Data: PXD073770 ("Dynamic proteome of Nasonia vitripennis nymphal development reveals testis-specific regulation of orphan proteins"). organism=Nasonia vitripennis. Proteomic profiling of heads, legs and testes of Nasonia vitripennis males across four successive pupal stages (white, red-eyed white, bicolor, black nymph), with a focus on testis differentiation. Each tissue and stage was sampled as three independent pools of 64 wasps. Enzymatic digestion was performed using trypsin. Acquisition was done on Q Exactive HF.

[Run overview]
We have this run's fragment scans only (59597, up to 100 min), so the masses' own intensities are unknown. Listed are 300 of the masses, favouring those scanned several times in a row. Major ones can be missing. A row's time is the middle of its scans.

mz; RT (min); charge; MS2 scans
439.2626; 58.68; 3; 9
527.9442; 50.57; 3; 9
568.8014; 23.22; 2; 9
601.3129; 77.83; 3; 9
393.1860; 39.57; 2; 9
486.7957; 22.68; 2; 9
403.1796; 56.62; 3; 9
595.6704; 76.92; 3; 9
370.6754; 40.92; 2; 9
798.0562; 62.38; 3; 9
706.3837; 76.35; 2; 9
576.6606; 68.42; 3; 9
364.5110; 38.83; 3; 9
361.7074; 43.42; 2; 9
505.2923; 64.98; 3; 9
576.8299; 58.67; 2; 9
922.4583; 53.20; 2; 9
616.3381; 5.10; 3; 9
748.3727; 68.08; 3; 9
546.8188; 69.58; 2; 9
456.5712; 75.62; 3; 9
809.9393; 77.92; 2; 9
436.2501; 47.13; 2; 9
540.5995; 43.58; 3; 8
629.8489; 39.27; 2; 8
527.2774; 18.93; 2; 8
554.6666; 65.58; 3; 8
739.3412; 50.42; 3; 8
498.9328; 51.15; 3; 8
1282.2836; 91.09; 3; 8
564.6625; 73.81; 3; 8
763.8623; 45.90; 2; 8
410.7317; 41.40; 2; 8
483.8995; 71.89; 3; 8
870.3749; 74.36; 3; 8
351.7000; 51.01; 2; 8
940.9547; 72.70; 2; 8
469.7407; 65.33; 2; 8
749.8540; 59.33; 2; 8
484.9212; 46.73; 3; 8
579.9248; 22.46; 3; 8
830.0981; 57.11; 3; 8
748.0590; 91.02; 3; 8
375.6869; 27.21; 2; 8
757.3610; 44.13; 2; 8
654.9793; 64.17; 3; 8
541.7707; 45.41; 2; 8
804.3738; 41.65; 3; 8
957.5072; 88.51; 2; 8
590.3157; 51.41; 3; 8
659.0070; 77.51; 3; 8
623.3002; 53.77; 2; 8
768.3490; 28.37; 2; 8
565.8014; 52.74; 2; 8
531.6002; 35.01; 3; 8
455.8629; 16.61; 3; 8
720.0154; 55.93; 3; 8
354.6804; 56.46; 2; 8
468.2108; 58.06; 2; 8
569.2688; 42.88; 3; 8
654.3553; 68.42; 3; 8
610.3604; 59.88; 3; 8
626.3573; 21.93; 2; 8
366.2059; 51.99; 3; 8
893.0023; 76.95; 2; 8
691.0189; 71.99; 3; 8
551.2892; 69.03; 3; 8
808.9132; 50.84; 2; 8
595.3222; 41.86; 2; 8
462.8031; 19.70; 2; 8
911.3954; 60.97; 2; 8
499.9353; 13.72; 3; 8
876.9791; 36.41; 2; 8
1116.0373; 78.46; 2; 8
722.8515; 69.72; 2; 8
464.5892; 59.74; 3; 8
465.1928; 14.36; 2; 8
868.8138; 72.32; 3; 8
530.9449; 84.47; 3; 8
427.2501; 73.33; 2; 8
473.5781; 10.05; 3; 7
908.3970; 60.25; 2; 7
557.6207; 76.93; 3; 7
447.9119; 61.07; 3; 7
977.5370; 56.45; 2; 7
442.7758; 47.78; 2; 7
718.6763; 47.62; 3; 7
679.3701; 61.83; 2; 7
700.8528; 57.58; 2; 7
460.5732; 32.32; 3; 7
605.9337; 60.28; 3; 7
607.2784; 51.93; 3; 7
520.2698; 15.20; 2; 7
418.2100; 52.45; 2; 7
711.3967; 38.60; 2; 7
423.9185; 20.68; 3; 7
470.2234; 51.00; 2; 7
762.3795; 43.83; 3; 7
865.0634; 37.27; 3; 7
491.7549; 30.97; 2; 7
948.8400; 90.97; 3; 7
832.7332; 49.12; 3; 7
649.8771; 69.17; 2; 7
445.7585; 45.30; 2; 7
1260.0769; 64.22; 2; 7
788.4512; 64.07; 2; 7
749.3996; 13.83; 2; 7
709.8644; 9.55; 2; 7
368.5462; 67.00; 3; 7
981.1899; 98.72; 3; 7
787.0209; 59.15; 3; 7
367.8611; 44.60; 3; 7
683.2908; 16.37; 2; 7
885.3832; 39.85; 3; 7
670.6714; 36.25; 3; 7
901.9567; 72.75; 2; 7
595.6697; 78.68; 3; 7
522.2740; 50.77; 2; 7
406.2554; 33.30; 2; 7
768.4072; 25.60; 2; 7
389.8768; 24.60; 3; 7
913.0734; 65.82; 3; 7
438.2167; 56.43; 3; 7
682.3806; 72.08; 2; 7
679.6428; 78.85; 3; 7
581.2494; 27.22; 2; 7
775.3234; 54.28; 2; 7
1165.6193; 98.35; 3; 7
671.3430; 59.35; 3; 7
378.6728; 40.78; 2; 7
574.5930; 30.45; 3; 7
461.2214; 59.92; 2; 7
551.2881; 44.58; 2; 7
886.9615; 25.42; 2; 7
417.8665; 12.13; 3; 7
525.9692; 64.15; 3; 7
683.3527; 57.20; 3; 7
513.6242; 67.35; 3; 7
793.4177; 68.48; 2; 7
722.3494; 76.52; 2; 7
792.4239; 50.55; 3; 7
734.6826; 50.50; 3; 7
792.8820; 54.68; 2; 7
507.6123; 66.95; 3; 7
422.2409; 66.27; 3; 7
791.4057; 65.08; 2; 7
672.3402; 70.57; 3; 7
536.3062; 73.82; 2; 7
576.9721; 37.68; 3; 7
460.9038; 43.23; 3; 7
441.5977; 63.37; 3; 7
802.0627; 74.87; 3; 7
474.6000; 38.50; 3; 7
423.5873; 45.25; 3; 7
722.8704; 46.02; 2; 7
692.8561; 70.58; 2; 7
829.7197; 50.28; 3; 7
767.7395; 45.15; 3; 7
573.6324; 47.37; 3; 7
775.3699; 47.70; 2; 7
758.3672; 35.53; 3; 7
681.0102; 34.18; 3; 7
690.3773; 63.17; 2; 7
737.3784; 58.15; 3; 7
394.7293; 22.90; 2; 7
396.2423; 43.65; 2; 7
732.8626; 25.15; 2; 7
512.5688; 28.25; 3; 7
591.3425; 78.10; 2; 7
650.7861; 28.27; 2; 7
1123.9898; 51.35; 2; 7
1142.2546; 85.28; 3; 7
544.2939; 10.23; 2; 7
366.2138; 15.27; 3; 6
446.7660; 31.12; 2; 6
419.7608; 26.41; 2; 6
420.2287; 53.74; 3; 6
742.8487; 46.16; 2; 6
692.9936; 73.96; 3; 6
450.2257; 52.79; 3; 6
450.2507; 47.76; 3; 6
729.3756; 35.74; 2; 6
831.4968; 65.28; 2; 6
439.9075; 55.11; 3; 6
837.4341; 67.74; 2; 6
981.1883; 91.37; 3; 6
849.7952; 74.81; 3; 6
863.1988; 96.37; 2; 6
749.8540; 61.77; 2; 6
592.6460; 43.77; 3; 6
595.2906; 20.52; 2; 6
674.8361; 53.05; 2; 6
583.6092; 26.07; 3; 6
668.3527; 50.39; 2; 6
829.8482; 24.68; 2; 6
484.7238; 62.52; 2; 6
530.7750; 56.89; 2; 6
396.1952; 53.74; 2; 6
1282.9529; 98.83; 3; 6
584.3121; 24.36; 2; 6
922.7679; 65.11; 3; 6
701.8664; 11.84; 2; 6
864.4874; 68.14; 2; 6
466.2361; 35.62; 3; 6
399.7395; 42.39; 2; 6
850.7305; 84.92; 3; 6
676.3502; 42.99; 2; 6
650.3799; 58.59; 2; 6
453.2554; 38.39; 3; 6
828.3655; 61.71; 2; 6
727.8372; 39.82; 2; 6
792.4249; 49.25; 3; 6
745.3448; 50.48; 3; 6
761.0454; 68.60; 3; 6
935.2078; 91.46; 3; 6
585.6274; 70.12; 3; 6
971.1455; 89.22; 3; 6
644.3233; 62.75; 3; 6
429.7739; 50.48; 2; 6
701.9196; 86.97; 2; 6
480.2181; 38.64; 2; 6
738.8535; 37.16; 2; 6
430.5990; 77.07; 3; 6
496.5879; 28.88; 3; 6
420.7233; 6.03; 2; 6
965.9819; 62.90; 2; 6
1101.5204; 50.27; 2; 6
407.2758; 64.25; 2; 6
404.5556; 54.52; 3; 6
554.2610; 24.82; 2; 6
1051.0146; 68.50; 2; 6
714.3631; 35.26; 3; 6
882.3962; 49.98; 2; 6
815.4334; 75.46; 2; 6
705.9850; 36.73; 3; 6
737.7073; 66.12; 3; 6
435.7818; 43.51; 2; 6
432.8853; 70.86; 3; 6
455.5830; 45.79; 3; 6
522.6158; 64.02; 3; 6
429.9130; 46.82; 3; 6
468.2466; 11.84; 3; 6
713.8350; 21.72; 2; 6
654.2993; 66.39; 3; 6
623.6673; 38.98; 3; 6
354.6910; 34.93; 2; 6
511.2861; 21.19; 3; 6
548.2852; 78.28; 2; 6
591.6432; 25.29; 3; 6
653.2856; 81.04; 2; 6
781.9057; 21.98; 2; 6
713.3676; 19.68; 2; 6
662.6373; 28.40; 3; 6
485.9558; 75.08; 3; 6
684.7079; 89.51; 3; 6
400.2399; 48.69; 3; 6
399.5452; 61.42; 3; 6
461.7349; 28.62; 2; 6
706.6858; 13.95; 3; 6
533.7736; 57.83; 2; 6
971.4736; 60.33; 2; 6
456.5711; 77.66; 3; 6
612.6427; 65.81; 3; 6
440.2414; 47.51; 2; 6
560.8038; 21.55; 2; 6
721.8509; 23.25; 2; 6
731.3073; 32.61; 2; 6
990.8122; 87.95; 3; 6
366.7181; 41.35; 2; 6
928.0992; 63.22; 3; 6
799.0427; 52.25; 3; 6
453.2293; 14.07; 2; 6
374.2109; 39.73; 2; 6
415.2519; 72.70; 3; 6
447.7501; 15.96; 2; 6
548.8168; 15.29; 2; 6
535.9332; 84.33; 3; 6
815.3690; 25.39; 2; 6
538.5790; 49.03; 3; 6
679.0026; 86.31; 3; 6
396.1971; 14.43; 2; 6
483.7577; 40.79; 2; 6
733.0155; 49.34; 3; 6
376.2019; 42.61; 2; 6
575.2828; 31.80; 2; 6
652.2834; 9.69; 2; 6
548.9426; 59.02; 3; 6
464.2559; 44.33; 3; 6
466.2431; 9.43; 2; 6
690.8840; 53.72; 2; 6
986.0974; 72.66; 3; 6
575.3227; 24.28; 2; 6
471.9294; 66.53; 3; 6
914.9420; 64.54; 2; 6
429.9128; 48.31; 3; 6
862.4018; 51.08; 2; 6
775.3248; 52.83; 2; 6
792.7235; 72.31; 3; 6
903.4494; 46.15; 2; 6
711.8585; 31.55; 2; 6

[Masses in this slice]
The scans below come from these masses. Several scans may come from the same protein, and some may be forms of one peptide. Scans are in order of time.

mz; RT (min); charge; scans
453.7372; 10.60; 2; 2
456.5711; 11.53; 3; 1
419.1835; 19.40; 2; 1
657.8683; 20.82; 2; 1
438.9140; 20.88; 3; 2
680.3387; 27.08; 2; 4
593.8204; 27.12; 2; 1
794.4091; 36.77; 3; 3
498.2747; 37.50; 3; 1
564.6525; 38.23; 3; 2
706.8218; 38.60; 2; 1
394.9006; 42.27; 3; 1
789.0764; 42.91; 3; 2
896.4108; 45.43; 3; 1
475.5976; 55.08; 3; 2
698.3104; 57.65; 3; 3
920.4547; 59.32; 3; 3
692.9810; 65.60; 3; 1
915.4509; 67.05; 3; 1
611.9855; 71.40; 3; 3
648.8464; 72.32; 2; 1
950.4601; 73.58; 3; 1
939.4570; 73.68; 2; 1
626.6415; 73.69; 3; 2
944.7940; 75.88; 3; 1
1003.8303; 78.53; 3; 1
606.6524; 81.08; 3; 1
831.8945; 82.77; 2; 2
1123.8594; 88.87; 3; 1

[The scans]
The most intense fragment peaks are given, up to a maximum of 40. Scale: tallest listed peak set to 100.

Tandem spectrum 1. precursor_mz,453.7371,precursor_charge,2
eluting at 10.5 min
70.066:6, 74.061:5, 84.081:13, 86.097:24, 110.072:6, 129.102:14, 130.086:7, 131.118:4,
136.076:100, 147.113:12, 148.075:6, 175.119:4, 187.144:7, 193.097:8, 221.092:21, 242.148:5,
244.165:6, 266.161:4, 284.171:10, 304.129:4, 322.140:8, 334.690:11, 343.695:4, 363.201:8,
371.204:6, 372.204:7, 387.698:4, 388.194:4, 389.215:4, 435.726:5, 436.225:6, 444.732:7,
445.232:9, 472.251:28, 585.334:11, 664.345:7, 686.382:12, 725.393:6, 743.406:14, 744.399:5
What it could be:
- YGTITSHK (confidence 99%)
Labelled peaks: 136.08 Imm-Y | 472.25 y4 | 86.10 Imm-L/I | 221.09 b2 | 129.10 y1-H2O | 743.41 y7 | 84.08 Imm-K-NH3 | 147.11 y1 | 686.38 y6 | 334.69 y6-H2O 2+ | 585.33 y5 | 284.17 y2 | 322.14 b3 | 363.20 y7-H2O 2+ | 193.10 a2 | 130.09 y1-NH3 | 444.73 parent-H2O 2+ | 372.20 y7 2+ | 371.20 y3 | 725.39 y7-H2O | 110.07 Imm-H | 74.06 Imm-T | 343.70 y6 2+ | 304.13 b3-H2O | 266.16 y2-H2O

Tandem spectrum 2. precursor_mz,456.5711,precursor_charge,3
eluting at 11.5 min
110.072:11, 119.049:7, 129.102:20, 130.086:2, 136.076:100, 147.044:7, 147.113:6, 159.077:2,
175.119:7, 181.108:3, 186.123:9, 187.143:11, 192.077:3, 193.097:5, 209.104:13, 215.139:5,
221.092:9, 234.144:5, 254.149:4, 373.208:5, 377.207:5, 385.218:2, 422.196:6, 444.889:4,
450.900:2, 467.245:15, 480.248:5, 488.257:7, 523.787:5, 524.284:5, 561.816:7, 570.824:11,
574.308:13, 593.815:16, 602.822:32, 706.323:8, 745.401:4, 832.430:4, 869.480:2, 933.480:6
Relative to scan 1, the neutral mass is about 461.23 Da heavier. Recurring here: scan 1's b2 and y1. Moved by the same mass, divided by the ion's charge: that scan's y2 to 745.40 (y6 here), y3 to 832.43 (y7 here), y4 to 933.48 (y8 here), y6 2+ to 574.31 (y10 2+ here), y7 2+ to 602.82 (y11 2+ here).
What it could be:
- YGTITSHKVM[+15.9949]SK (confidence 99%)
Labelled peaks: 136.08 Imm-Y | 602.82 y11 2+ | 129.10 y1-H2O | 593.82 y11-H2O 2+ | 467.25 y8 2+ | 574.31 y10 2+ | 110.07 Imm-H | 570.82 y11-CH4SO 2+ | 187.14 int TI-CO | 221.09 b2 | 147.11 y1 | 933.48 y8 | 524.28 y9 2+ M+1 | 234.14 y2 | 215.14 int TI | 373.21 y6 2+ | 523.79 y9 2+ | 193.10 a2 | 480.25 y4 | 832.43 y7 | 745.40 y6 | 450.90 parent-NH3 3+ | 869.48 y8-CH4SO | 130.09 y1-NH3 | 159.08 int GT

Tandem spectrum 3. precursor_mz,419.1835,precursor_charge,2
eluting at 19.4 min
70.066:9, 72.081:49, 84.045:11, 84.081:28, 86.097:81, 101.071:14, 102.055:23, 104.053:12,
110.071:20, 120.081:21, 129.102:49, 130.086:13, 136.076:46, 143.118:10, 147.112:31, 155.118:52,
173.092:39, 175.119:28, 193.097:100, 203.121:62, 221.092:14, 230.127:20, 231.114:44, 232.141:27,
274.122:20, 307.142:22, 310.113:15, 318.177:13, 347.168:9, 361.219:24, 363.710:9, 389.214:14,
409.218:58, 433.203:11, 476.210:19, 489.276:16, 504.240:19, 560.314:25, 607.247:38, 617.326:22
What it could be:
- VMMEDGR (confidence 99%)
Labelled peaks: 203.12 a2 | 72.08 Imm-V | 231.11 b2 | 607.25 y5 | 175.12 y1 | 232.14 y2 | 102.06 Imm-E | 476.21 y4 | 104.05 Imm-M | 84.05 Imm-E-H2O | 347.17 y3

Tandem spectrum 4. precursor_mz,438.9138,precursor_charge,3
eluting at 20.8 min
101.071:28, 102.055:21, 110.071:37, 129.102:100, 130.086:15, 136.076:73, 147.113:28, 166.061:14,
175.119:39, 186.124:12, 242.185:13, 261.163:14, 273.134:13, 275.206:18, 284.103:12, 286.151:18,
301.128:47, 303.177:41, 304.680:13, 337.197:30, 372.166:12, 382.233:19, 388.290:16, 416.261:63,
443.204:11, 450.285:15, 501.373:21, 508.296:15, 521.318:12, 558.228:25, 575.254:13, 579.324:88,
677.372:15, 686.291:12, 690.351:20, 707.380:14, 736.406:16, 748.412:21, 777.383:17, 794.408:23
What it could be:
- KAHLASQYLQR (confidence 99%)
Labelled peaks: 579.32 y4 | 136.08 Imm-Y | 416.26 y3 | 303.18 y2 | 175.12 y1 | 110.07 Imm-H | 337.20 b3 | 101.07 Imm-Q | 794.41 y6 | 690.35 y5-NH3 | 286.15 y2-NH3 | 777.38 y6-NH3 | 736.41 b7 | 450.29 b4 | 261.16 b5 2+ | 707.38 y5 | 304.68 b6 2+ | 521.32 b5

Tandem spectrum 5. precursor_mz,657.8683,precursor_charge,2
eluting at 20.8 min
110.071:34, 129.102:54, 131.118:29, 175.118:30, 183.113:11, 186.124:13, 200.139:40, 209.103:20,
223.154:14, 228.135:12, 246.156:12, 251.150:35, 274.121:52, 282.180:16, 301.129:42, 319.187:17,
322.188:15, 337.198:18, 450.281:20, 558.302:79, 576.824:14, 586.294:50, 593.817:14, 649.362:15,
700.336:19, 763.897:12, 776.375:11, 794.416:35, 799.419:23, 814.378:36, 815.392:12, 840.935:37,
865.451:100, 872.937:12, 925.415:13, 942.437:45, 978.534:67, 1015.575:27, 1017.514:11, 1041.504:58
The same neutral mass as scan 4, at another charge and at about the same time. The peaks in common include scan 4's b3, b4, y1 and y6.
What it could be:
- KAHLASQYLQR (confidence 99%)
Labelled peaks: 865.45 y7 | 558.30 y9 2+ | 978.53 y8 | 200.14 b2 | 251.15 int HL | 794.42 y6 | 110.07 Imm-H | 175.12 y1 | 450.28 b4 | 209.10 int AH | 337.20 b3 | 319.19 b3-H2O | 322.19 int AHL | 593.82 y10 2+ | 223.15 int HL-CO | 183.11 b2-NH3
Probably co-isolated: LC[+57.0215]VQNNPNEAR, charge 2, m/z 657.81; its peaks: 246.16 y2 | 274.12 b2 | 586.29 y5 | 700.34 y6 | 814.38 y7 | 942.44 y8 | 1041.50 y9

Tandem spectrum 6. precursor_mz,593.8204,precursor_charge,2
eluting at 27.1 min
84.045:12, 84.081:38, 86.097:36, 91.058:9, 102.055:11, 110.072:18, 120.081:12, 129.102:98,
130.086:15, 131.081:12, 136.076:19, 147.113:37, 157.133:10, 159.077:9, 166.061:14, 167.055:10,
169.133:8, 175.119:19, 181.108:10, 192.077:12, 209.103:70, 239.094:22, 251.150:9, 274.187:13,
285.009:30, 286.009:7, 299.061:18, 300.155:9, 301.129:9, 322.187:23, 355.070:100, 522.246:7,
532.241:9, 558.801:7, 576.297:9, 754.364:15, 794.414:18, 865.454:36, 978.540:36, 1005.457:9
Against scan 4, the neutral mass is about 128.09 Da lighter. Shared peaks include that scan's y1 and y6. Moved by the same mass: that scan's b3 to 209.10 (b2 here), b4 to 322.19 (b3 here).
What it could be:
- AHLASQYLQR (confidence 90%)
Labelled peaks: 209.10 b2 | 865.45 y7 | 978.54 y8 | 86.10 Imm-L/I | 322.19 b3 | 175.12 y1 | 136.08 Imm-Y | 794.41 y6 | 110.07 Imm-H | 84.05 Imm-Q-NH3 | 181.11 a2

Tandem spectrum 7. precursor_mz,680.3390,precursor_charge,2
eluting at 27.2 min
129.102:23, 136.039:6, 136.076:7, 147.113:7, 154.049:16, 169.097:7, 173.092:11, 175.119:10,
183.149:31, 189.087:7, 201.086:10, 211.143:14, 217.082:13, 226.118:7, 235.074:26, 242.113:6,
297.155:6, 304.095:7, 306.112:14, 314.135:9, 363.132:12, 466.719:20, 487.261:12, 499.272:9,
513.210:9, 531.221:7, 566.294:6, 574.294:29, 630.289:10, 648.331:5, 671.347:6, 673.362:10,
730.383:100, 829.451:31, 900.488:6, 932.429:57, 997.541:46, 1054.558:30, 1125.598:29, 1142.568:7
What it could be:
- SM[+15.9949]AGPAVGVSPQSR (confidence 99%)
Labelled peaks: 730.38 y7 | 997.54 y10 | 829.45 y8 | 1054.56 y11 | 574.29 y5 | 1125.60 y12 | 235.07 b2 | 306.11 b3 | 363.13 b4 | 487.26 y4 | 630.29 b7 | 673.36 y6 | 175.12 y1 | 499.27 y10 2+ | 513.21 b6-H2O | 226.12 int PQ | 531.22 b6 | 169.10 int PA | 566.29 b7-CH4SO | 900.49 y9 | 297.16 int AGPA | 242.11 b3-CH4SO

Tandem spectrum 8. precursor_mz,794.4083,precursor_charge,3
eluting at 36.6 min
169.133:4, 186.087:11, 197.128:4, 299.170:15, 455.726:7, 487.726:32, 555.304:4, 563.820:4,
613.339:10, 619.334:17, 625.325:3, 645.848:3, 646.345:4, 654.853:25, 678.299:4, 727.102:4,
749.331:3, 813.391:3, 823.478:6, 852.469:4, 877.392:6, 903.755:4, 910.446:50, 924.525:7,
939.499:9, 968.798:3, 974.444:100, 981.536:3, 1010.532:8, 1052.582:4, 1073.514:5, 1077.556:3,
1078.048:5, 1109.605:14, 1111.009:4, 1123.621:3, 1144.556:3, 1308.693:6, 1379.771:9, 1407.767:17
What it could be:
- NALSARPITGQQAVPGAANM[+15.9949]QNR (confidence 99%)
Labelled peaks: 974.44 y9 | 910.45 y9-CH4SO | 487.73 y9 2+ | 654.85 b13 2+ | 619.33 b12 2+ | 1407.77 b14 | 299.17 b3 | 1109.61 b11 | 186.09 b2 | 613.34 b6 | 1379.77 a14 | 924.53 b9 | 455.73 y9-CH4SO 2+ | 1308.69 b13 | 877.39 y8 | 823.48 b8 | 1073.51 y10 | 555.30 b11 2+ | 646.35 b13-NH3 2+ | 169.13 int VP-CO | 197.13 int VP | 678.30 y5 | 852.47 b18 2+ | 645.85 b13-H2O 2+ | 749.33 y6 | 981.54 b10 | 1144.56 y11 | 813.39 y8-CH4SO | 625.33 int PITGQQ

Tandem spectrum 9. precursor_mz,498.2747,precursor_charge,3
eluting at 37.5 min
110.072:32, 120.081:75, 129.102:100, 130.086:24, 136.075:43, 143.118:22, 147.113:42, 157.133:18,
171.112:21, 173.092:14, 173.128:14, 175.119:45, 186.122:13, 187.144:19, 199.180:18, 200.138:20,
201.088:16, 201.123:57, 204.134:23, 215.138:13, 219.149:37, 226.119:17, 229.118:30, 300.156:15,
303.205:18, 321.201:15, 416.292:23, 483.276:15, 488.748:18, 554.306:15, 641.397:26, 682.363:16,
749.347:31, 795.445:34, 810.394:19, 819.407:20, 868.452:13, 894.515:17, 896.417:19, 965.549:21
What it could be:
- VEEAVAVLQAHQAK (confidence 99%)
Labelled peaks: 129.10 y1-H2O | 201.12 a2 | 147.11 y1 | 795.45 y7 | 110.07 Imm-H | 229.12 b2 | 130.09 y1-NH3 | 965.55 y9 | 200.14 y2-H2O | 894.52 y8 | 682.36 y6 | 300.16 int EAV | 554.31 y5

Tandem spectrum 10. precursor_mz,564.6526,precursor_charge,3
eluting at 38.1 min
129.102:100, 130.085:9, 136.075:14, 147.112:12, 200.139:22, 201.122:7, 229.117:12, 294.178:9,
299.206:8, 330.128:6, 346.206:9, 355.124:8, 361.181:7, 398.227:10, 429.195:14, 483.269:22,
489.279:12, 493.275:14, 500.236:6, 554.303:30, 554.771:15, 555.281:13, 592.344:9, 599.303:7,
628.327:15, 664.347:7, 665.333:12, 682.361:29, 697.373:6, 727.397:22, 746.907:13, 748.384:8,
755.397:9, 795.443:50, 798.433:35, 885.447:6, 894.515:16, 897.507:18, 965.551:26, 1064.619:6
Relative to scan 9, the neutral mass is about 199.13 Da heavier. Recurring here: scan 9's y1, y5, y6, y7, y8 and y9.
What it could be:
- AKVEEAVAVLQAHQAK (confidence 99%)
Labelled peaks: 129.10 y1-H2O | 795.44 y7 | 798.43 b8 | 554.30 y5 | 682.36 y6 | 965.55 y9 | 483.27 y4 | 200.14 b2 | 727.40 b7 | 897.51 b9 | 894.52 y8 | 628.33 b6 | 429.20 int VEEA | 746.91 y14 2+ | 147.11 y1 | 665.33 y6-NH3 | 229.12 int VE | 398.23 y7 2+ | 130.09 y1-NH3 | 346.21 y3 | 299.21 b3 | 201.12 y2-NH3 | 330.13 int EEA | 1064.62 y10 | 697.37 y13 2+

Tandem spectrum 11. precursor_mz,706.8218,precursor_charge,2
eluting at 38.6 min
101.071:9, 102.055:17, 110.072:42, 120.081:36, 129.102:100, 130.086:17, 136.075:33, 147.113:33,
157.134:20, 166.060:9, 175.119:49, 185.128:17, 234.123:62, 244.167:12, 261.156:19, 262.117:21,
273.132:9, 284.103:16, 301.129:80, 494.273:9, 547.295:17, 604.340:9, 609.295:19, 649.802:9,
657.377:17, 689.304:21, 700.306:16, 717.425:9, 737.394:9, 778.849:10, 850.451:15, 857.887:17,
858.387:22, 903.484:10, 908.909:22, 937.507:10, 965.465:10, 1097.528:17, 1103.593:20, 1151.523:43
What it could be:
- NFGEDMTDDKLK (confidence 90%)
Labelled peaks: 129.10 y1-H2O | 301.13 b3-H2O | 234.12 a2 | 1151.52 y10 | 120.08 Imm-F | 147.11 y1 | 262.12 b2 | 130.09 y1-NH3 | 102.06 Imm-E | 850.45 y7 | 965.47 y8 | 649.80 y11 2+

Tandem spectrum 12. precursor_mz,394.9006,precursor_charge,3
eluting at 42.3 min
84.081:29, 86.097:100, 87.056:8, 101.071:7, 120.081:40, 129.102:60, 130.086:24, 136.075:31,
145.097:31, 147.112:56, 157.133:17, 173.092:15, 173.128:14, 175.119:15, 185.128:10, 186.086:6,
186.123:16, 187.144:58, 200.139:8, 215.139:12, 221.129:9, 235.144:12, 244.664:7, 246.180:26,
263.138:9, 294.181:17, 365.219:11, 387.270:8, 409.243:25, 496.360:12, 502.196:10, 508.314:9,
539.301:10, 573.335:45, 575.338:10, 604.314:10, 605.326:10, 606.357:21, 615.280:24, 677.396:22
What it could be:
- AKLFTNVYVK (confidence 99%)
Labelled peaks: 86.10 Imm-L/I | 129.10 y1-H2O | 147.11 y1 | 120.08 Imm-F | 136.08 Imm-Y | 84.08 Imm-K-NH3 | 246.18 y2 | 409.24 y3 | 130.09 y1-NH3 | 605.33 y5-NH3 | 508.31 y4 | 87.06 Imm-N | 200.14 b2

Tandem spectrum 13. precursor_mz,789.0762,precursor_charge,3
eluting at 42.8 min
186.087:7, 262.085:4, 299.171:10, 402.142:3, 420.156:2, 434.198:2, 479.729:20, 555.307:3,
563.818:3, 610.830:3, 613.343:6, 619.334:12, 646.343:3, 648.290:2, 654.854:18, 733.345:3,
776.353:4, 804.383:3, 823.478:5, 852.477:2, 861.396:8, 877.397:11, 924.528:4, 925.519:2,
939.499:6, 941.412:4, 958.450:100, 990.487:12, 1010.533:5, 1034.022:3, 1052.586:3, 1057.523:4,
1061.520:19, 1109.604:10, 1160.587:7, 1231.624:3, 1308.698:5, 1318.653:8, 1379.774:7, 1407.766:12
Relative to scan 8, this peptide measures about 16.00 Da lighter. The peaks in common include that scan's b8, b9, b11, b11 2+, b12 2+, b13, b13 2+ and b14. Moved by the same mass, divided by the ion's charge: that scan's y6 to 733.35, y8 to 861.40, y9 to 958.45, y9 2+ to 479.73, y10 to 1057.52.
What it could be:
- NALSARPITGQQAVPGAANMQNR (confidence 99%)
Labelled peaks: 958.45 y9 | 479.73 y9 2+ | 654.85 b13 2+ | 1407.77 b14 | 619.33 b12 2+ | 299.17 b3 | 1109.60 b11 | 861.40 y8 | 186.09 b2 | 1379.77 a14 | 613.34 b6 | 1308.70 b13 | 823.48 b8 | 1057.52 y10 | 924.53 b9 | 1034.02 y20 2+ | 733.35 y6 | 555.31 b11 2+ | 804.38 y7 | 646.34 b13-NH3 2+

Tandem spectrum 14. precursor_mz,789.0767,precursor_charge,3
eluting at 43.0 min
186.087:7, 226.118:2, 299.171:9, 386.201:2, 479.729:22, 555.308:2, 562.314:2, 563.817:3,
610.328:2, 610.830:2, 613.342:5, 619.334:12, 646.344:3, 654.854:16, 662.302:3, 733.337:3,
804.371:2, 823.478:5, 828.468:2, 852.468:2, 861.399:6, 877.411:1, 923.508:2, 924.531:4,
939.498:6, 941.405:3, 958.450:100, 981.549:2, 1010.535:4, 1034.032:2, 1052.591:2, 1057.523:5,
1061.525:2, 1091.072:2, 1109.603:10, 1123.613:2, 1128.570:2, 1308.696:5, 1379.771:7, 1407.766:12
The same precursor as scan 13 and at about the same time. Recurring here: scan 13's b14, y6, y7, y8, y9, y9 2+, y10 and y20 2+.
What it could be:
- NALSARPITGQQAVPGAANMQNR (confidence 99%)
Labelled peaks: 958.45 y9 | 479.73 y9 2+ | 654.85 b13 2+ | 619.33 b12 2+ | 1407.77 b14 | 1109.60 b11 | 299.17 b3 | 186.09 b2 | 1379.77 a14 | 861.40 y8 | 613.34 b6 | 1308.70 b13 | 1057.52 y10 | 823.48 b8 | 924.53 b9 | 733.34 y6 | 646.34 b13-NH3 2+ | 662.30 y5 | 804.37 y7 | 555.31 b11 2+ | 1128.57 y11 | 981.55 b10 | 852.47 b18 2+ | 610.83 b12-NH3 2+ | 1034.03 y20 2+ | 386.20 b4 | 226.12 int PGA | 610.33 b12-H2O 2+

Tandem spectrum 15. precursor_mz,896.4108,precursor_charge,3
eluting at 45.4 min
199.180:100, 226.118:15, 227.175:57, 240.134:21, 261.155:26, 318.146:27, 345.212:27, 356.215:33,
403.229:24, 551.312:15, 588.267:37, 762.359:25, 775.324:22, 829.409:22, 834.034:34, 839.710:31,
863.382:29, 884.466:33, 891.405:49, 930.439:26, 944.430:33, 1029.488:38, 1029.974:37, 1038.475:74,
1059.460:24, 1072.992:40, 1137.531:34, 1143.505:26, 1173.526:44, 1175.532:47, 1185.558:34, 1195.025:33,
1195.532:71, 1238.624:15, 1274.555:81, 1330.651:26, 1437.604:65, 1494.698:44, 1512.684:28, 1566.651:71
What it could be:
- VAQDESGSSKGYGFVHFETEEAANK (confidence 90%)
Labelled peaks: 1038.48 y9 | 1195.53 y22 2+ M+1 | 891.41 y8 | 1175.53 y10 | 1494.70 b15-H2O | 1072.99 y20 2+ | 1029.49 y19 2+ | 588.27 y10 2+ | 1137.53 y21 2+ | 1195.03 y22 2+ | 839.71 y23 3+ | 863.38 y24 3+ | 1512.68 b15 | 261.16 y2 | 762.36 y7 | 403.23 y4

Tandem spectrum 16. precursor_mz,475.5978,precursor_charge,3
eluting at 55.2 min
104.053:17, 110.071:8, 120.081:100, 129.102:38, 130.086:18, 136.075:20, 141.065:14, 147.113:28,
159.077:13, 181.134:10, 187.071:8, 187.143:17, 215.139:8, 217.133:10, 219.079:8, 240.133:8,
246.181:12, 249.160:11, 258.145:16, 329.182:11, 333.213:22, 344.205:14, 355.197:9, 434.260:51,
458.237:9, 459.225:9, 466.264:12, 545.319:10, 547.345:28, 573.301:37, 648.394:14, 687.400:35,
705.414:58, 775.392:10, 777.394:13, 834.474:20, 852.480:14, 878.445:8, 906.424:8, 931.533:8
What it could be:
- KEFAPFGTITSVK (confidence 99%)
Labelled peaks: 120.08 Imm-F | 705.41 y7 | 434.26 y4 | 129.10 y1-H2O | 573.30 b5 | 687.40 y7-H2O | 147.11 y1 | 547.35 y5 | 333.21 y3 | 834.47 y8-H2O | 130.09 y1-NH3 | 187.14 int TI-CO | 258.15 b2 | 344.21 y7-H2O 2+ | 141.07 int GT-H2O | 648.39 y6 | 852.48 y8 | 777.39 b7 | 159.08 int GT | 246.18 y2 | 466.26 y9-H2O 2+ | 459.23 b4-NH3 | 458.24 b4-H2O | 931.53 y9-H2O | 215.14 int TI | 240.13 b2-H2O | 878.45 b8

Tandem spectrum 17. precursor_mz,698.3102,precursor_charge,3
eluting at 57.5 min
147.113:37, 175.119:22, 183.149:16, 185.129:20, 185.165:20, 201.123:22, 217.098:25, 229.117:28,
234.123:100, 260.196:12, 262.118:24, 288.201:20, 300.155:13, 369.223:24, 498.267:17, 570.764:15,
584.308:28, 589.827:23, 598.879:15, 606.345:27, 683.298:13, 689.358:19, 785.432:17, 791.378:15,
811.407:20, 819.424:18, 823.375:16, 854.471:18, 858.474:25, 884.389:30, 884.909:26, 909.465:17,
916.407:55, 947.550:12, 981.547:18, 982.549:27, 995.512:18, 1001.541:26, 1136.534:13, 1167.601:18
What it could be:
- NFGEDM[+15.9949]TDDKLKEMFEK (confidence 90%)
Labelled peaks: 234.12 a2 | 916.41 y15 2+ | 147.11 y1 | 584.31 y9 2+ | 262.12 b2 | 811.41 y6 | 1167.60 y9 | 823.38 y13 2+ | 791.38 y13-CH4SO 2+ | 683.30 y5

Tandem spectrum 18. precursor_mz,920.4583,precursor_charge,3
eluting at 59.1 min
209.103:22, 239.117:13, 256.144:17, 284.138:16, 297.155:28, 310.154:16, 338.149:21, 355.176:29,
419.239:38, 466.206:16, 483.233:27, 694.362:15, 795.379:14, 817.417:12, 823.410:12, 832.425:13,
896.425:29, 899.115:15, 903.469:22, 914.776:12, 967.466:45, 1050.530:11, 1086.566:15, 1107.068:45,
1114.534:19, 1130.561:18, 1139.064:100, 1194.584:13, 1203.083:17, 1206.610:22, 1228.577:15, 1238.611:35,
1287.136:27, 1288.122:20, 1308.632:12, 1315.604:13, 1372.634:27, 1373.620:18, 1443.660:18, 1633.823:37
What it could be:
- WPAQPVRPNAQAAGSNFATM[+15.9949]QTPFR (confidence 99%)
Labelled peaks: 1139.06 y21 2+ | 1107.07 y21-CH4SO 2+ | 967.47 y8 | 419.24 y3 | 1238.61 y23 2+ | 896.43 y7 | 355.18 b3 | 297.16 int PAQ | 1287.14 y24 2+ | 1372.63 y12 | 483.23 b4 | 1206.61 y23-CH4SO 2+ | 903.47 y8-CH4SO | 1114.53 y9 | 1130.56 y21-NH3 2+ | 1443.66 y13 | 1203.08 y22 2+ | 256.14 a2 | 466.21 b4-NH3 | 284.14 b2 | 1228.58 y10 | 899.12 parent-CH4SO 3+ | 694.36 b13 2+ | 795.38 y6 | 832.43 y7-CH4SO | 1315.60 y11 | 1194.58 y22-NH3 2+ | 1308.63 y12-CH4SO | 914.78 parent-NH3 3+ | 823.41 b16 2+ | 1050.53 y9-CH4SO

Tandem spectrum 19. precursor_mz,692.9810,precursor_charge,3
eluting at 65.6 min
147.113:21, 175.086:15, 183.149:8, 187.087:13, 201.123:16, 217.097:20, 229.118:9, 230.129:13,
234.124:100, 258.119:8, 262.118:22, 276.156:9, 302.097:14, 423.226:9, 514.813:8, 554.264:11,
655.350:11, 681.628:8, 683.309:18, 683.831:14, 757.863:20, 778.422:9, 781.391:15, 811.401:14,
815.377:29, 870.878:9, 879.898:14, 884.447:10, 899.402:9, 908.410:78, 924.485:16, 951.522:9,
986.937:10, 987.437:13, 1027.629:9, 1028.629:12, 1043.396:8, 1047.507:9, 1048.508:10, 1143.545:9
Against scan 17, the neutral mass is about 15.99 Da lighter. Shared peaks include that scan's b2, y1, y5 and y6. Moved by the same mass, divided by the ion's charge: that scan's y13 2+ to 815.38, y15 2+ to 908.41.
What it could be:
- NFGEDMTDDKLKEMFEK (confidence 99%)
Labelled peaks: 234.12 a2 | 908.41 y15 2+ | 815.38 y13 2+ | 262.12 b2 | 147.11 y1 | 757.86 y12 2+ | 683.31 y5 | 924.49 y7 | 302.10 int GED | 811.40 y6 | 879.90 y14 2+ | 683.83 y11-NH3 2+ | 554.26 y4 | 276.16 y2 | 423.23 y3 | 899.40 y15-H2O 2+

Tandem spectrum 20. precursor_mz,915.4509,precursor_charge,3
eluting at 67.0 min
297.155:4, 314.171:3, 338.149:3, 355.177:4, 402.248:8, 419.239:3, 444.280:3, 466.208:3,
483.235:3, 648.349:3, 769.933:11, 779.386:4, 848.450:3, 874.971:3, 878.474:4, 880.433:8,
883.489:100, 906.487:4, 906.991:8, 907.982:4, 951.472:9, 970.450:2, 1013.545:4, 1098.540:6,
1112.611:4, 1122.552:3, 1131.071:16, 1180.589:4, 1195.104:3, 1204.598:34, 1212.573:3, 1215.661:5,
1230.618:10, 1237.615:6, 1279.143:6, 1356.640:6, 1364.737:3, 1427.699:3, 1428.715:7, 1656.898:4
What it could be:
- WPAQPVRPNAQAAGSNFATMQTPFR with an M+1 precursor (confidence 99%)
Labelled peaks: 1131.07 y21 2+ | 1230.62 y23 2+ | 951.47 y8 | 880.43 y7 | 1279.14 y24 2+ | 1356.64 y12 | 1098.54 y9 | 297.16 int PAQ | 355.18 b3 | 779.39 y6 | 1195.10 y22 2+ | 483.24 b4 | 1122.55 y21-NH3 2+ | 466.21 b4-NH3 | 419.24 y3 | 1212.57 y10 | 648.35 y5

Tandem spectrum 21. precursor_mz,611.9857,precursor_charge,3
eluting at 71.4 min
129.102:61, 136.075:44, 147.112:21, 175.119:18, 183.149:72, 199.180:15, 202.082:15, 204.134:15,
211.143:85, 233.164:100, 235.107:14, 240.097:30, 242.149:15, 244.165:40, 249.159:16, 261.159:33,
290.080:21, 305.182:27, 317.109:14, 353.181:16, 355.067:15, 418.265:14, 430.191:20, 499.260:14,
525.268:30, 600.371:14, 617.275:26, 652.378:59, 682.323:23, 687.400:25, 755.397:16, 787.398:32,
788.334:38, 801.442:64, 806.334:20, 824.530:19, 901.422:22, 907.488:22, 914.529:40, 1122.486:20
What it could be:
- LFPLIQC[+57.0215]M[+15.9949]YPHLTGK (confidence 99%)
Labelled peaks: 233.16 a2 | 129.10 y1-H2O | 652.38 y6 | 136.08 Imm-Y | 261.16 b2 | 787.40 y13 2+ | 525.27 y13 3+ | 305.18 y3 | 617.28 y10-NH3 2+ | 682.32 y11 2+ | 147.11 y1 | 1122.49 y9 | 755.40 y13-CH4SO 2+ | 204.13 y2 | 418.27 y4
Probably co-isolated: QQIFC[+57.0215]ELLNSDLKPK, charge 3, m/z 611.66; its peaks: 244.17 y2 | 600.37 y5 | 687.40 y6 | 801.44 y7 | 914.53 y8

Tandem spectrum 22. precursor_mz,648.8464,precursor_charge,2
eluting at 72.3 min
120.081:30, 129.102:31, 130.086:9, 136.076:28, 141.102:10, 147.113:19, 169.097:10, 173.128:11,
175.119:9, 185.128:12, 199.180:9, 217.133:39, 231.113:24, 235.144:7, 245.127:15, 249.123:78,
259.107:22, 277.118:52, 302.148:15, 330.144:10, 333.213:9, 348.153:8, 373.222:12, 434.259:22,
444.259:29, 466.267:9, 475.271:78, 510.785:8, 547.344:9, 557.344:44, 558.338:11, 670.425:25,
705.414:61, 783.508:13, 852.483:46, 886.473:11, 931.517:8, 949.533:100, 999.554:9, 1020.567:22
Compared with scan 16, this peptide measures about 128.09 Da lighter. The peaks in common include scan 16's y1, y3, y4, y5, y7 and y8.
What it could be:
- EFAPFGTITSVK (confidence 99%)
Labelled peaks: 949.53 y9 | 249.12 a2 | 475.27 y9 2+ | 705.41 y7 | 277.12 b2 | 852.48 y8 | 217.13 int PF-CO | 129.10 y1-H2O | 120.08 Imm-F | 434.26 y4 | 1020.57 y10 | 259.11 b2-H2O | 147.11 y1 | 302.15 int PFG | 245.13 int PF | 169.10 int AP | 330.14 b3-H2O | 141.10 int AP-CO | 466.27 y9-H2O 2+ | 130.09 y1-NH3 | 547.34 y5 | 333.21 y3 | 510.79 y10 2+ | 348.15 b3 | 931.52 y9-H2O

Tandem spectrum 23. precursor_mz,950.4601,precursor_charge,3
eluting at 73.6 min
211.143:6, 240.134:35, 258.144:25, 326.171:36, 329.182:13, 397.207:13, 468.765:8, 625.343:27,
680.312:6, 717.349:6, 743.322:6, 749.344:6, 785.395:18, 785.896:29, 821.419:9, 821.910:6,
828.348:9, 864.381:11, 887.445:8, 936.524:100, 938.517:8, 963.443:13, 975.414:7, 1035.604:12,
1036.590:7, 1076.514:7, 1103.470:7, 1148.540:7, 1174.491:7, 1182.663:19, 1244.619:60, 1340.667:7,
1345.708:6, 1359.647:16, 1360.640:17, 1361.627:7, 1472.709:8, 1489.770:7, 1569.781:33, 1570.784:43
What it could be:
- MQHM[+15.9949]GQVFQAGGAGSYFVPTLPQPQR with an M+1 precursor (confidence 60%)
- M[+15.9949]QHMGQVFQAGGAGSYFVPTLPQPQR with an M+1 precursor (confidence 30%)
Positional isomers that this scan does not fully resolve.
Labelled peaks under the best match: 936.52 y8 | 625.34 y5 | 1182.66 y10 | 1035.60 y9 | 828.35 b7 | 468.77 y8 2+ | 1174.49 b10 | 1103.47 b9 | 1489.77 y13 | 975.41 b8 | 1345.71 y11 | 680.31 b13 2+ | 743.32 b15-H2O 2+

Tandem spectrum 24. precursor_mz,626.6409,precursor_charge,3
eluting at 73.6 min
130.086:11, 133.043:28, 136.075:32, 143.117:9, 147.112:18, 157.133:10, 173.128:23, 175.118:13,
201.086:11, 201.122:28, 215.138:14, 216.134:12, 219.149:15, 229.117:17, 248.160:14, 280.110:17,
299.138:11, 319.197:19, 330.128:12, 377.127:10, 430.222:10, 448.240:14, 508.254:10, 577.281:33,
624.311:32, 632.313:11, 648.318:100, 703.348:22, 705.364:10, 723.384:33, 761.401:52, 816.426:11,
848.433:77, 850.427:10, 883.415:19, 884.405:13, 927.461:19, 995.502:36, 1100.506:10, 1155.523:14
What it could be:
- SKGFGFVC[+57.0215]FSLAEEATK (confidence 99%)
Labelled peaks: 648.32 y6 | 848.43 y8 | 761.40 y7 | 995.50 y9 | 723.38 b7 | 577.28 y5 | 624.31 b6 | 133.04 Imm-C(cam) | 201.12 int SL | 173.13 int SL-CO | 883.42 b8 | 319.20 y3 | 147.11 y1 | 448.24 y4 | 1155.52 y10 | 248.16 y2 | 330.13 int AEE | 216.13 b2 | 201.09 int AE | 130.09 y1-NH3 | 705.36 b7-H2O

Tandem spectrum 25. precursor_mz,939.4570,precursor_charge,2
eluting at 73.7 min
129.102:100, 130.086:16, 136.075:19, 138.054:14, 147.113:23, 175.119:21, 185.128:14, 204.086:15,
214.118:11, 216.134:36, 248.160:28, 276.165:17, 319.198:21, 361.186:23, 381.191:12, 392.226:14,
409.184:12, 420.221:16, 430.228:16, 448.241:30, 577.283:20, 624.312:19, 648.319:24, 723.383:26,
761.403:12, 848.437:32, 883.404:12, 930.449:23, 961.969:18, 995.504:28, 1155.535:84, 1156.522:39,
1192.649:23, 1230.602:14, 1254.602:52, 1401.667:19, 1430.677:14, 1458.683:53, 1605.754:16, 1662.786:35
The same neutral mass as scan 24, in a different charge state and at about the same time. Shared peaks include scan 24's y3, y4, y5, y6, y7, y8, y9 and y10.
What it could be:
- SKGFGFVC[+57.0215]FSLAEEATK (confidence 99%)
Labelled peaks: 129.10 y1-H2O | 1155.54 y10 | 1458.68 y13 | 1254.60 y11 | 216.13 b2 | 1662.79 y15 | 848.44 y8 | 448.24 y4 | 995.50 y9 | 248.16 y2 | 723.38 b7 | 648.32 y6 | 147.11 y1 | 930.45 parent-H2O 2+ | 319.20 y3 | 577.28 y5 | 1401.67 y12 | 624.31 b6 | 1605.75 y14 | 430.23 y4-H2O | 420.22 b4 | 130.09 y1-NH3 | 1430.68 b13 | 1230.60 b11 | 392.23 a4 | 185.13 int LA | 761.40 y7 | 883.40 b8 | 409.18 int GFGF

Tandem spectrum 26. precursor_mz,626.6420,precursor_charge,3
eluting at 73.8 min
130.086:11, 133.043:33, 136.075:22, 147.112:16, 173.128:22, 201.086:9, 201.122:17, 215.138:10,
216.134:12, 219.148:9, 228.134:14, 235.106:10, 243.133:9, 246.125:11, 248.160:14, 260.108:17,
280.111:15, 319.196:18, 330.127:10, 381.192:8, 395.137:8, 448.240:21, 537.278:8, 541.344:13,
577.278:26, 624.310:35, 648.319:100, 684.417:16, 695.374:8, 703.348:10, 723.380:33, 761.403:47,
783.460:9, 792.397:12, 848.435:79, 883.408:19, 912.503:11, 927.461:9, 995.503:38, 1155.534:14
The same precursor as scan 24 and at about the same time. Recurring here: scan 24's y3, y4, y5, y6, y7, y8, y9 and y10.
What it could be:
- SKGFGFVC[+57.0215]FSLAEEATK (confidence 99%)
Labelled peaks: 648.32 y6 | 848.44 y8 | 761.40 y7 | 995.50 y9 | 624.31 b6 | 723.38 b7 | 133.04 Imm-C(cam) | 577.28 y5 | 173.13 int SL-CO | 448.24 y4 | 883.41 b8 | 319.20 y3 | 201.12 int SL | 260.11 int VC[+57.0215] | 147.11 y1 | 248.16 y2 | 1155.53 y10 | 216.13 b2 | 130.09 y1-NH3 | 330.13 int AEE | 235.11 int FS | 201.09 int AE | 395.14 int C[+57.0215]FS

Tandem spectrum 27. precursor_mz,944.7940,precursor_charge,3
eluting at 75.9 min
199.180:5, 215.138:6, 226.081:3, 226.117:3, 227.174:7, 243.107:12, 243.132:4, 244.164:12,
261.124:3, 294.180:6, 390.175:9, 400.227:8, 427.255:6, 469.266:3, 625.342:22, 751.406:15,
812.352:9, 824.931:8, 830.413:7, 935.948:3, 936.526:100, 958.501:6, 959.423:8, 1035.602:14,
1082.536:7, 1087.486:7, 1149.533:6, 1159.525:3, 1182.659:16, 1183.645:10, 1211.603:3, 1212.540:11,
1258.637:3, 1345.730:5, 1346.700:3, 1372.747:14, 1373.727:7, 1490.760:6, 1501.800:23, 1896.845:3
What it could be:
- MQHMGQVFQAGGAGSYFVPTLPQPQR (confidence 90%)
Labelled peaks: 936.53 y8 | 625.34 y5 | 1182.66 y10 | 1035.60 y9 | 243.11 int GGAG | 812.35 b7 | 400.23 y3 | 959.42 b8 | 1087.49 b9 | 215.14 int TL | 1345.73 y11 | 1896.85 b18 | 226.12 int PQ

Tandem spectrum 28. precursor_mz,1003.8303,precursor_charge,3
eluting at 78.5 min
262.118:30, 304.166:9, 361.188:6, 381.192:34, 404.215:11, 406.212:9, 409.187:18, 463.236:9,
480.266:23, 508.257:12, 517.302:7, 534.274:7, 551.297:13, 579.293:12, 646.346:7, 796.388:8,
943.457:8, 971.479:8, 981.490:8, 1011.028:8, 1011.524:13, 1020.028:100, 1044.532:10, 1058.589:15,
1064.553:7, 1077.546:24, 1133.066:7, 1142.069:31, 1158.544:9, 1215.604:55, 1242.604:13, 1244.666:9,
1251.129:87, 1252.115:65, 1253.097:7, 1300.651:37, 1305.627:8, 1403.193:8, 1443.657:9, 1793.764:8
What it could be:
- GFGFVAFEDPNAADRAVADLNGKEIAEGK with an M+1 precursor (confidence 90%)
Labelled peaks: 1020.03 y20 2+ | 1251.13 y24 2+ | 1215.60 y23 2+ | 1300.65 y25 2+ | 381.19 a4 | 1142.07 y22 2+ | 262.12 b3 | 1077.55 y21 2+ | 409.19 b4 | 1058.59 y10 | 551.30 a6 | 1242.60 y24-NH3 2+ | 1011.52 y20-NH3 2+ | 508.26 b5 | 579.29 b6 | 404.22 y4 | 304.17 int GFV | 1244.67 y12 | 1011.03 y20-H2O 2+ | 1403.19 b27 2+ | 1133.07 y22-H2O 2+ | 517.30 y5 | 646.35 y6

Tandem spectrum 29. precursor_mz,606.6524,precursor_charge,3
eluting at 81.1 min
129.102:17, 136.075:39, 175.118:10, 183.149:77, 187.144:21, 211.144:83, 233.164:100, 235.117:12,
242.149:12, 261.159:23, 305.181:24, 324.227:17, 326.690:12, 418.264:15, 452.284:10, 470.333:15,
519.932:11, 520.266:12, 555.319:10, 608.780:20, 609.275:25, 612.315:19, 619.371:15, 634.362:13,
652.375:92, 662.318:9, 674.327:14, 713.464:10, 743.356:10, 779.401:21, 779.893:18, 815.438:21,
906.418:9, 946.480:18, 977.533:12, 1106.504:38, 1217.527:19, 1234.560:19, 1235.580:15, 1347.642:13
Compared with scan 21, the neutral mass is about 16.00 Da lighter. Shared peaks include scan 21's b2, y3, y4 and y6. Moved by the same mass, divided by the ion's charge: that scan's y9 to 1106.50, y11 2+ to 674.33, y13 2+ to 779.40, y13 3+ to 519.93.
What it could be:
- LFPLIQC[+57.0215]MYPHLTGK (confidence 99%)
Labelled peaks: 233.16 a2 | 652.38 y6 | 211.14 int PL | 183.15 int PL-CO | 136.08 Imm-Y | 1106.50 y9 | 609.28 y10-NH3 2+ | 305.18 y3 | 261.16 b2 | 815.44 y7 | 779.40 y13 2+ | 608.78 y10-H2O 2+ | 1234.56 y10 | 612.32 int PLIQC[+57.0215] | 1217.53 y10-NH3 | 946.48 y8 | 129.10 y1-H2O | 324.23 int PLI | 418.26 y4 | 674.33 y11 2+ | 1347.64 y11 | 634.36 y6-H2O | 326.69 y6 2+ | 242.15 int IQ | 235.12 int PH | 520.27 y13 3+ M+1 | 519.93 y13 3+ | 743.36 int PLIQC[+57.0215]M | 452.28 int PLIQ | 555.32 y5

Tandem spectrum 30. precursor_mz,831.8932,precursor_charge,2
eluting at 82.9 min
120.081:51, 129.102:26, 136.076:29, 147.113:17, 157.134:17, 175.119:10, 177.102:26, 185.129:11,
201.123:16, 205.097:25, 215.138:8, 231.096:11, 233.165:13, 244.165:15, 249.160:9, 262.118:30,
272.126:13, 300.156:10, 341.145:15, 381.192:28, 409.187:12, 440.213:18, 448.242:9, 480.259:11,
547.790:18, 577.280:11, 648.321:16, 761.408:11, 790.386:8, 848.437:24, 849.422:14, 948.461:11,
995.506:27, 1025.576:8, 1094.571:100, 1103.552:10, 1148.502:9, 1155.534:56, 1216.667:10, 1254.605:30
Relative to scan 25, this peptide measures about 215.13 Da lighter. Recurring here: scan 25's y4, y5, y6, y7, y8, y9, y10 and y11. Moved by the same mass: scan 25's b4 to 205.10 (b2 here), b6 to 409.19 (b4 here).
What it could be:
- GFGFVC[+57.0215]FSLAEEATK (confidence 99%)
Labelled peaks: 1155.53 y10 | 120.08 Imm-F | 1254.61 y11 | 262.12 b3 | 381.19 a4 | 995.51 y9 | 129.10 y1-H2O | 177.10 a2 | 205.10 b2 | 848.44 y8 | 157.13 int LA-CO | 147.11 y1 | 648.32 y6 | 201.12 int SL | 409.19 b4 | 185.13 int LA | 761.41 y7 | 577.28 y5 | 448.24 y4

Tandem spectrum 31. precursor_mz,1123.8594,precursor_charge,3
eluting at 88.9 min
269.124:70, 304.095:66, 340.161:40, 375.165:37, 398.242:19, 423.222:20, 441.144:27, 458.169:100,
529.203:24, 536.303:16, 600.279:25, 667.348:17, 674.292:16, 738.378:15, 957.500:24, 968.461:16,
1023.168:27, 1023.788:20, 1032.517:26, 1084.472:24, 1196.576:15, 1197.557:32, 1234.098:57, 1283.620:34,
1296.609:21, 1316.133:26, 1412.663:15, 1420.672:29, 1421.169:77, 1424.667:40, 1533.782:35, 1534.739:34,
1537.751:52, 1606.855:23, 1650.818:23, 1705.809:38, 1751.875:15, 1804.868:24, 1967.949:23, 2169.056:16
What it could be:
- [+42.0106]-M[+15.9949]NPGAPNYPMASLYVGDLHSDITEAMLFEK (confidence 99%)
Labelled peaks: 458.17 b4 | 1421.17 y25 2+ | 269.12 int NPG | 304.10 b2 | 1234.10 y22 2+ | 340.16 int NPGA | 1705.81 y15 | 375.17 int PNY | 1533.78 y13 | 1283.62 y11 | 1420.67 y12 | 441.14 b4-NH3 | 1032.52 y18-NH3 2+ | 600.28 int PGAPNY | 1804.87 y16 | 529.20 b5 | 1967.95 y17 | 423.22 y3 | 667.35 y5 | 674.29 int PNYPMA | 536.30 y4 | 968.46 y8 | 1196.58 y10 | 1412.66 y25-NH3 2+ | 738.38 y6

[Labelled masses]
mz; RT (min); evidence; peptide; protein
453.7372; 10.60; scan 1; YGTITSHK; Polyadenylate-binding protein (A0A7M7J6Q0)
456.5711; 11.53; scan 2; YGTITSHKVM[+15.9949]SK; Polyadenylate-binding protein (A0A7M7J6Q0)
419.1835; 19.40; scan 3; VMMEDGR; Polyadenylate-binding protein (A0A7M7J6Q0)
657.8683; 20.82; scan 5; KAHLASQYLQR; Polyadenylate-binding protein (A0A7M7J6Q0)
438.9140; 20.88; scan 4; KAHLASQYLQR; Polyadenylate-binding protein (A0A7M7J6Q0)
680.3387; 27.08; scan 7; SM[+15.9949]AGPAVGVSPQSR; Polyadenylate-binding protein (A0A7M7J6Q0)
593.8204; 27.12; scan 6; AHLASQYLQR; Polyadenylate-binding protein (A0A7M7J6Q0)
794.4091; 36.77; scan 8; NALSARPITGQQAVPGAANM[+15.9949]QNR; Polyadenylate-binding protein (A0A7M7J6Q0)
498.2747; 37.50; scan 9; VEEAVAVLQAHQAK; Polyadenylate-binding protein (A0A7M7J6Q0)
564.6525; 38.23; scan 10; AKVEEAVAVLQAHQAK; Polyadenylate-binding protein (A0A7M7J6Q0)
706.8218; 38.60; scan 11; NFGEDMTDDKLK; Polyadenylate-binding protein (A0A7M7J6Q0)
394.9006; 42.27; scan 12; AKLFTNVYVK; Polyadenylate-binding protein (A0A7M7J6Q0)
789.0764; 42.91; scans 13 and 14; NALSARPITGQQAVPGAANMQNR; Polyadenylate-binding protein (A0A7M7J6Q0)
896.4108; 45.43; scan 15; VAQDESGSSKGYGFVHFETEEAANK; Polyadenylate-binding protein (A0A7M7J6Q0)
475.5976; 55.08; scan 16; KEFAPFGTITSVK; Polyadenylate-binding protein (A0A7M7J6Q0)
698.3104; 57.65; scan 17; NFGEDM[+15.9949]TDDKLKEMFEK; Polyadenylate-binding protein (A0A7M7J6Q0)
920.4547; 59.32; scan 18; WPAQPVRPNAQAAGSNFATM[+15.9949]QTPFR; Polyadenylate-binding protein (A0A7M7J6Q0)
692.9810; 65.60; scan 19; NFGEDMTDDKLKEMFEK; Polyadenylate-binding protein (A0A7M7J6Q0)
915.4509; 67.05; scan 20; WPAQPVRPNAQAAGSNFATMQTPFR with an M+1 precursor; Polyadenylate-binding protein (A0A7M7J6Q0)
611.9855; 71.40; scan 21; LFPLIQC[+57.0215]M[+15.9949]YPHLTGK; Polyadenylate-binding protein (A0A7M7J6Q0)
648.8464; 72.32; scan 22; EFAPFGTITSVK; Polyadenylate-binding protein (A0A7M7J6Q0)
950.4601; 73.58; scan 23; MQHM[+15.9949]GQVFQAGGAGSYFVPTLPQPQR with an M+1 precursor (site uncertain); Polyadenylate-binding protein (A0A7M7J6Q0)
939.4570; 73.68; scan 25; SKGFGFVC[+57.0215]FSLAEEATK; Polyadenylate-binding protein (A0A7M7J6Q0)
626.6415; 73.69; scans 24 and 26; SKGFGFVC[+57.0215]FSLAEEATK; Polyadenylate-binding protein (A0A7M7J6Q0)
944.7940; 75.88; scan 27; MQHMGQVFQAGGAGSYFVPTLPQPQR; Polyadenylate-binding protein (A0A7M7J6Q0)
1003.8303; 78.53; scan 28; GFGFVAFEDPNAADRAVADLNGKEIAEGK with an M+1 precursor; Polyadenylate-binding protein (A0A7M7J6Q0)
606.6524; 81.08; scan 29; LFPLIQC[+57.0215]MYPHLTGK; Polyadenylate-binding protein (A0A7M7J6Q0)
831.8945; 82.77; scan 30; GFGFVC[+57.0215]FSLAEEATK; Polyadenylate-binding protein (A0A7M7J6Q0)
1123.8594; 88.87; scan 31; [+42.0106]-M[+15.9949]NPGAPNYPMASLYVGDLHSDITEAMLFEK; Polyadenylate-binding protein (A0A7M7J6Q0)

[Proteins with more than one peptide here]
- Scans 1, 2, 3, 4, 5, 6, 7, 8, 9, 10, 11, 12, 13, 14, 15, 16, 17, 18, 19, 20, 21, 22, 23, 24, 25, 26, 27, 28, 29, 30 and 31: 22 peptides of Polyadenylate-binding protein (100113726, A0A7M7J6Q0). These scans cover residues 1-30, 130-154, 188-226, 233-261, 314-350, 377-387, 393-418, 434-458, 473-509, 567-581 and 606-621 of its 627 residues.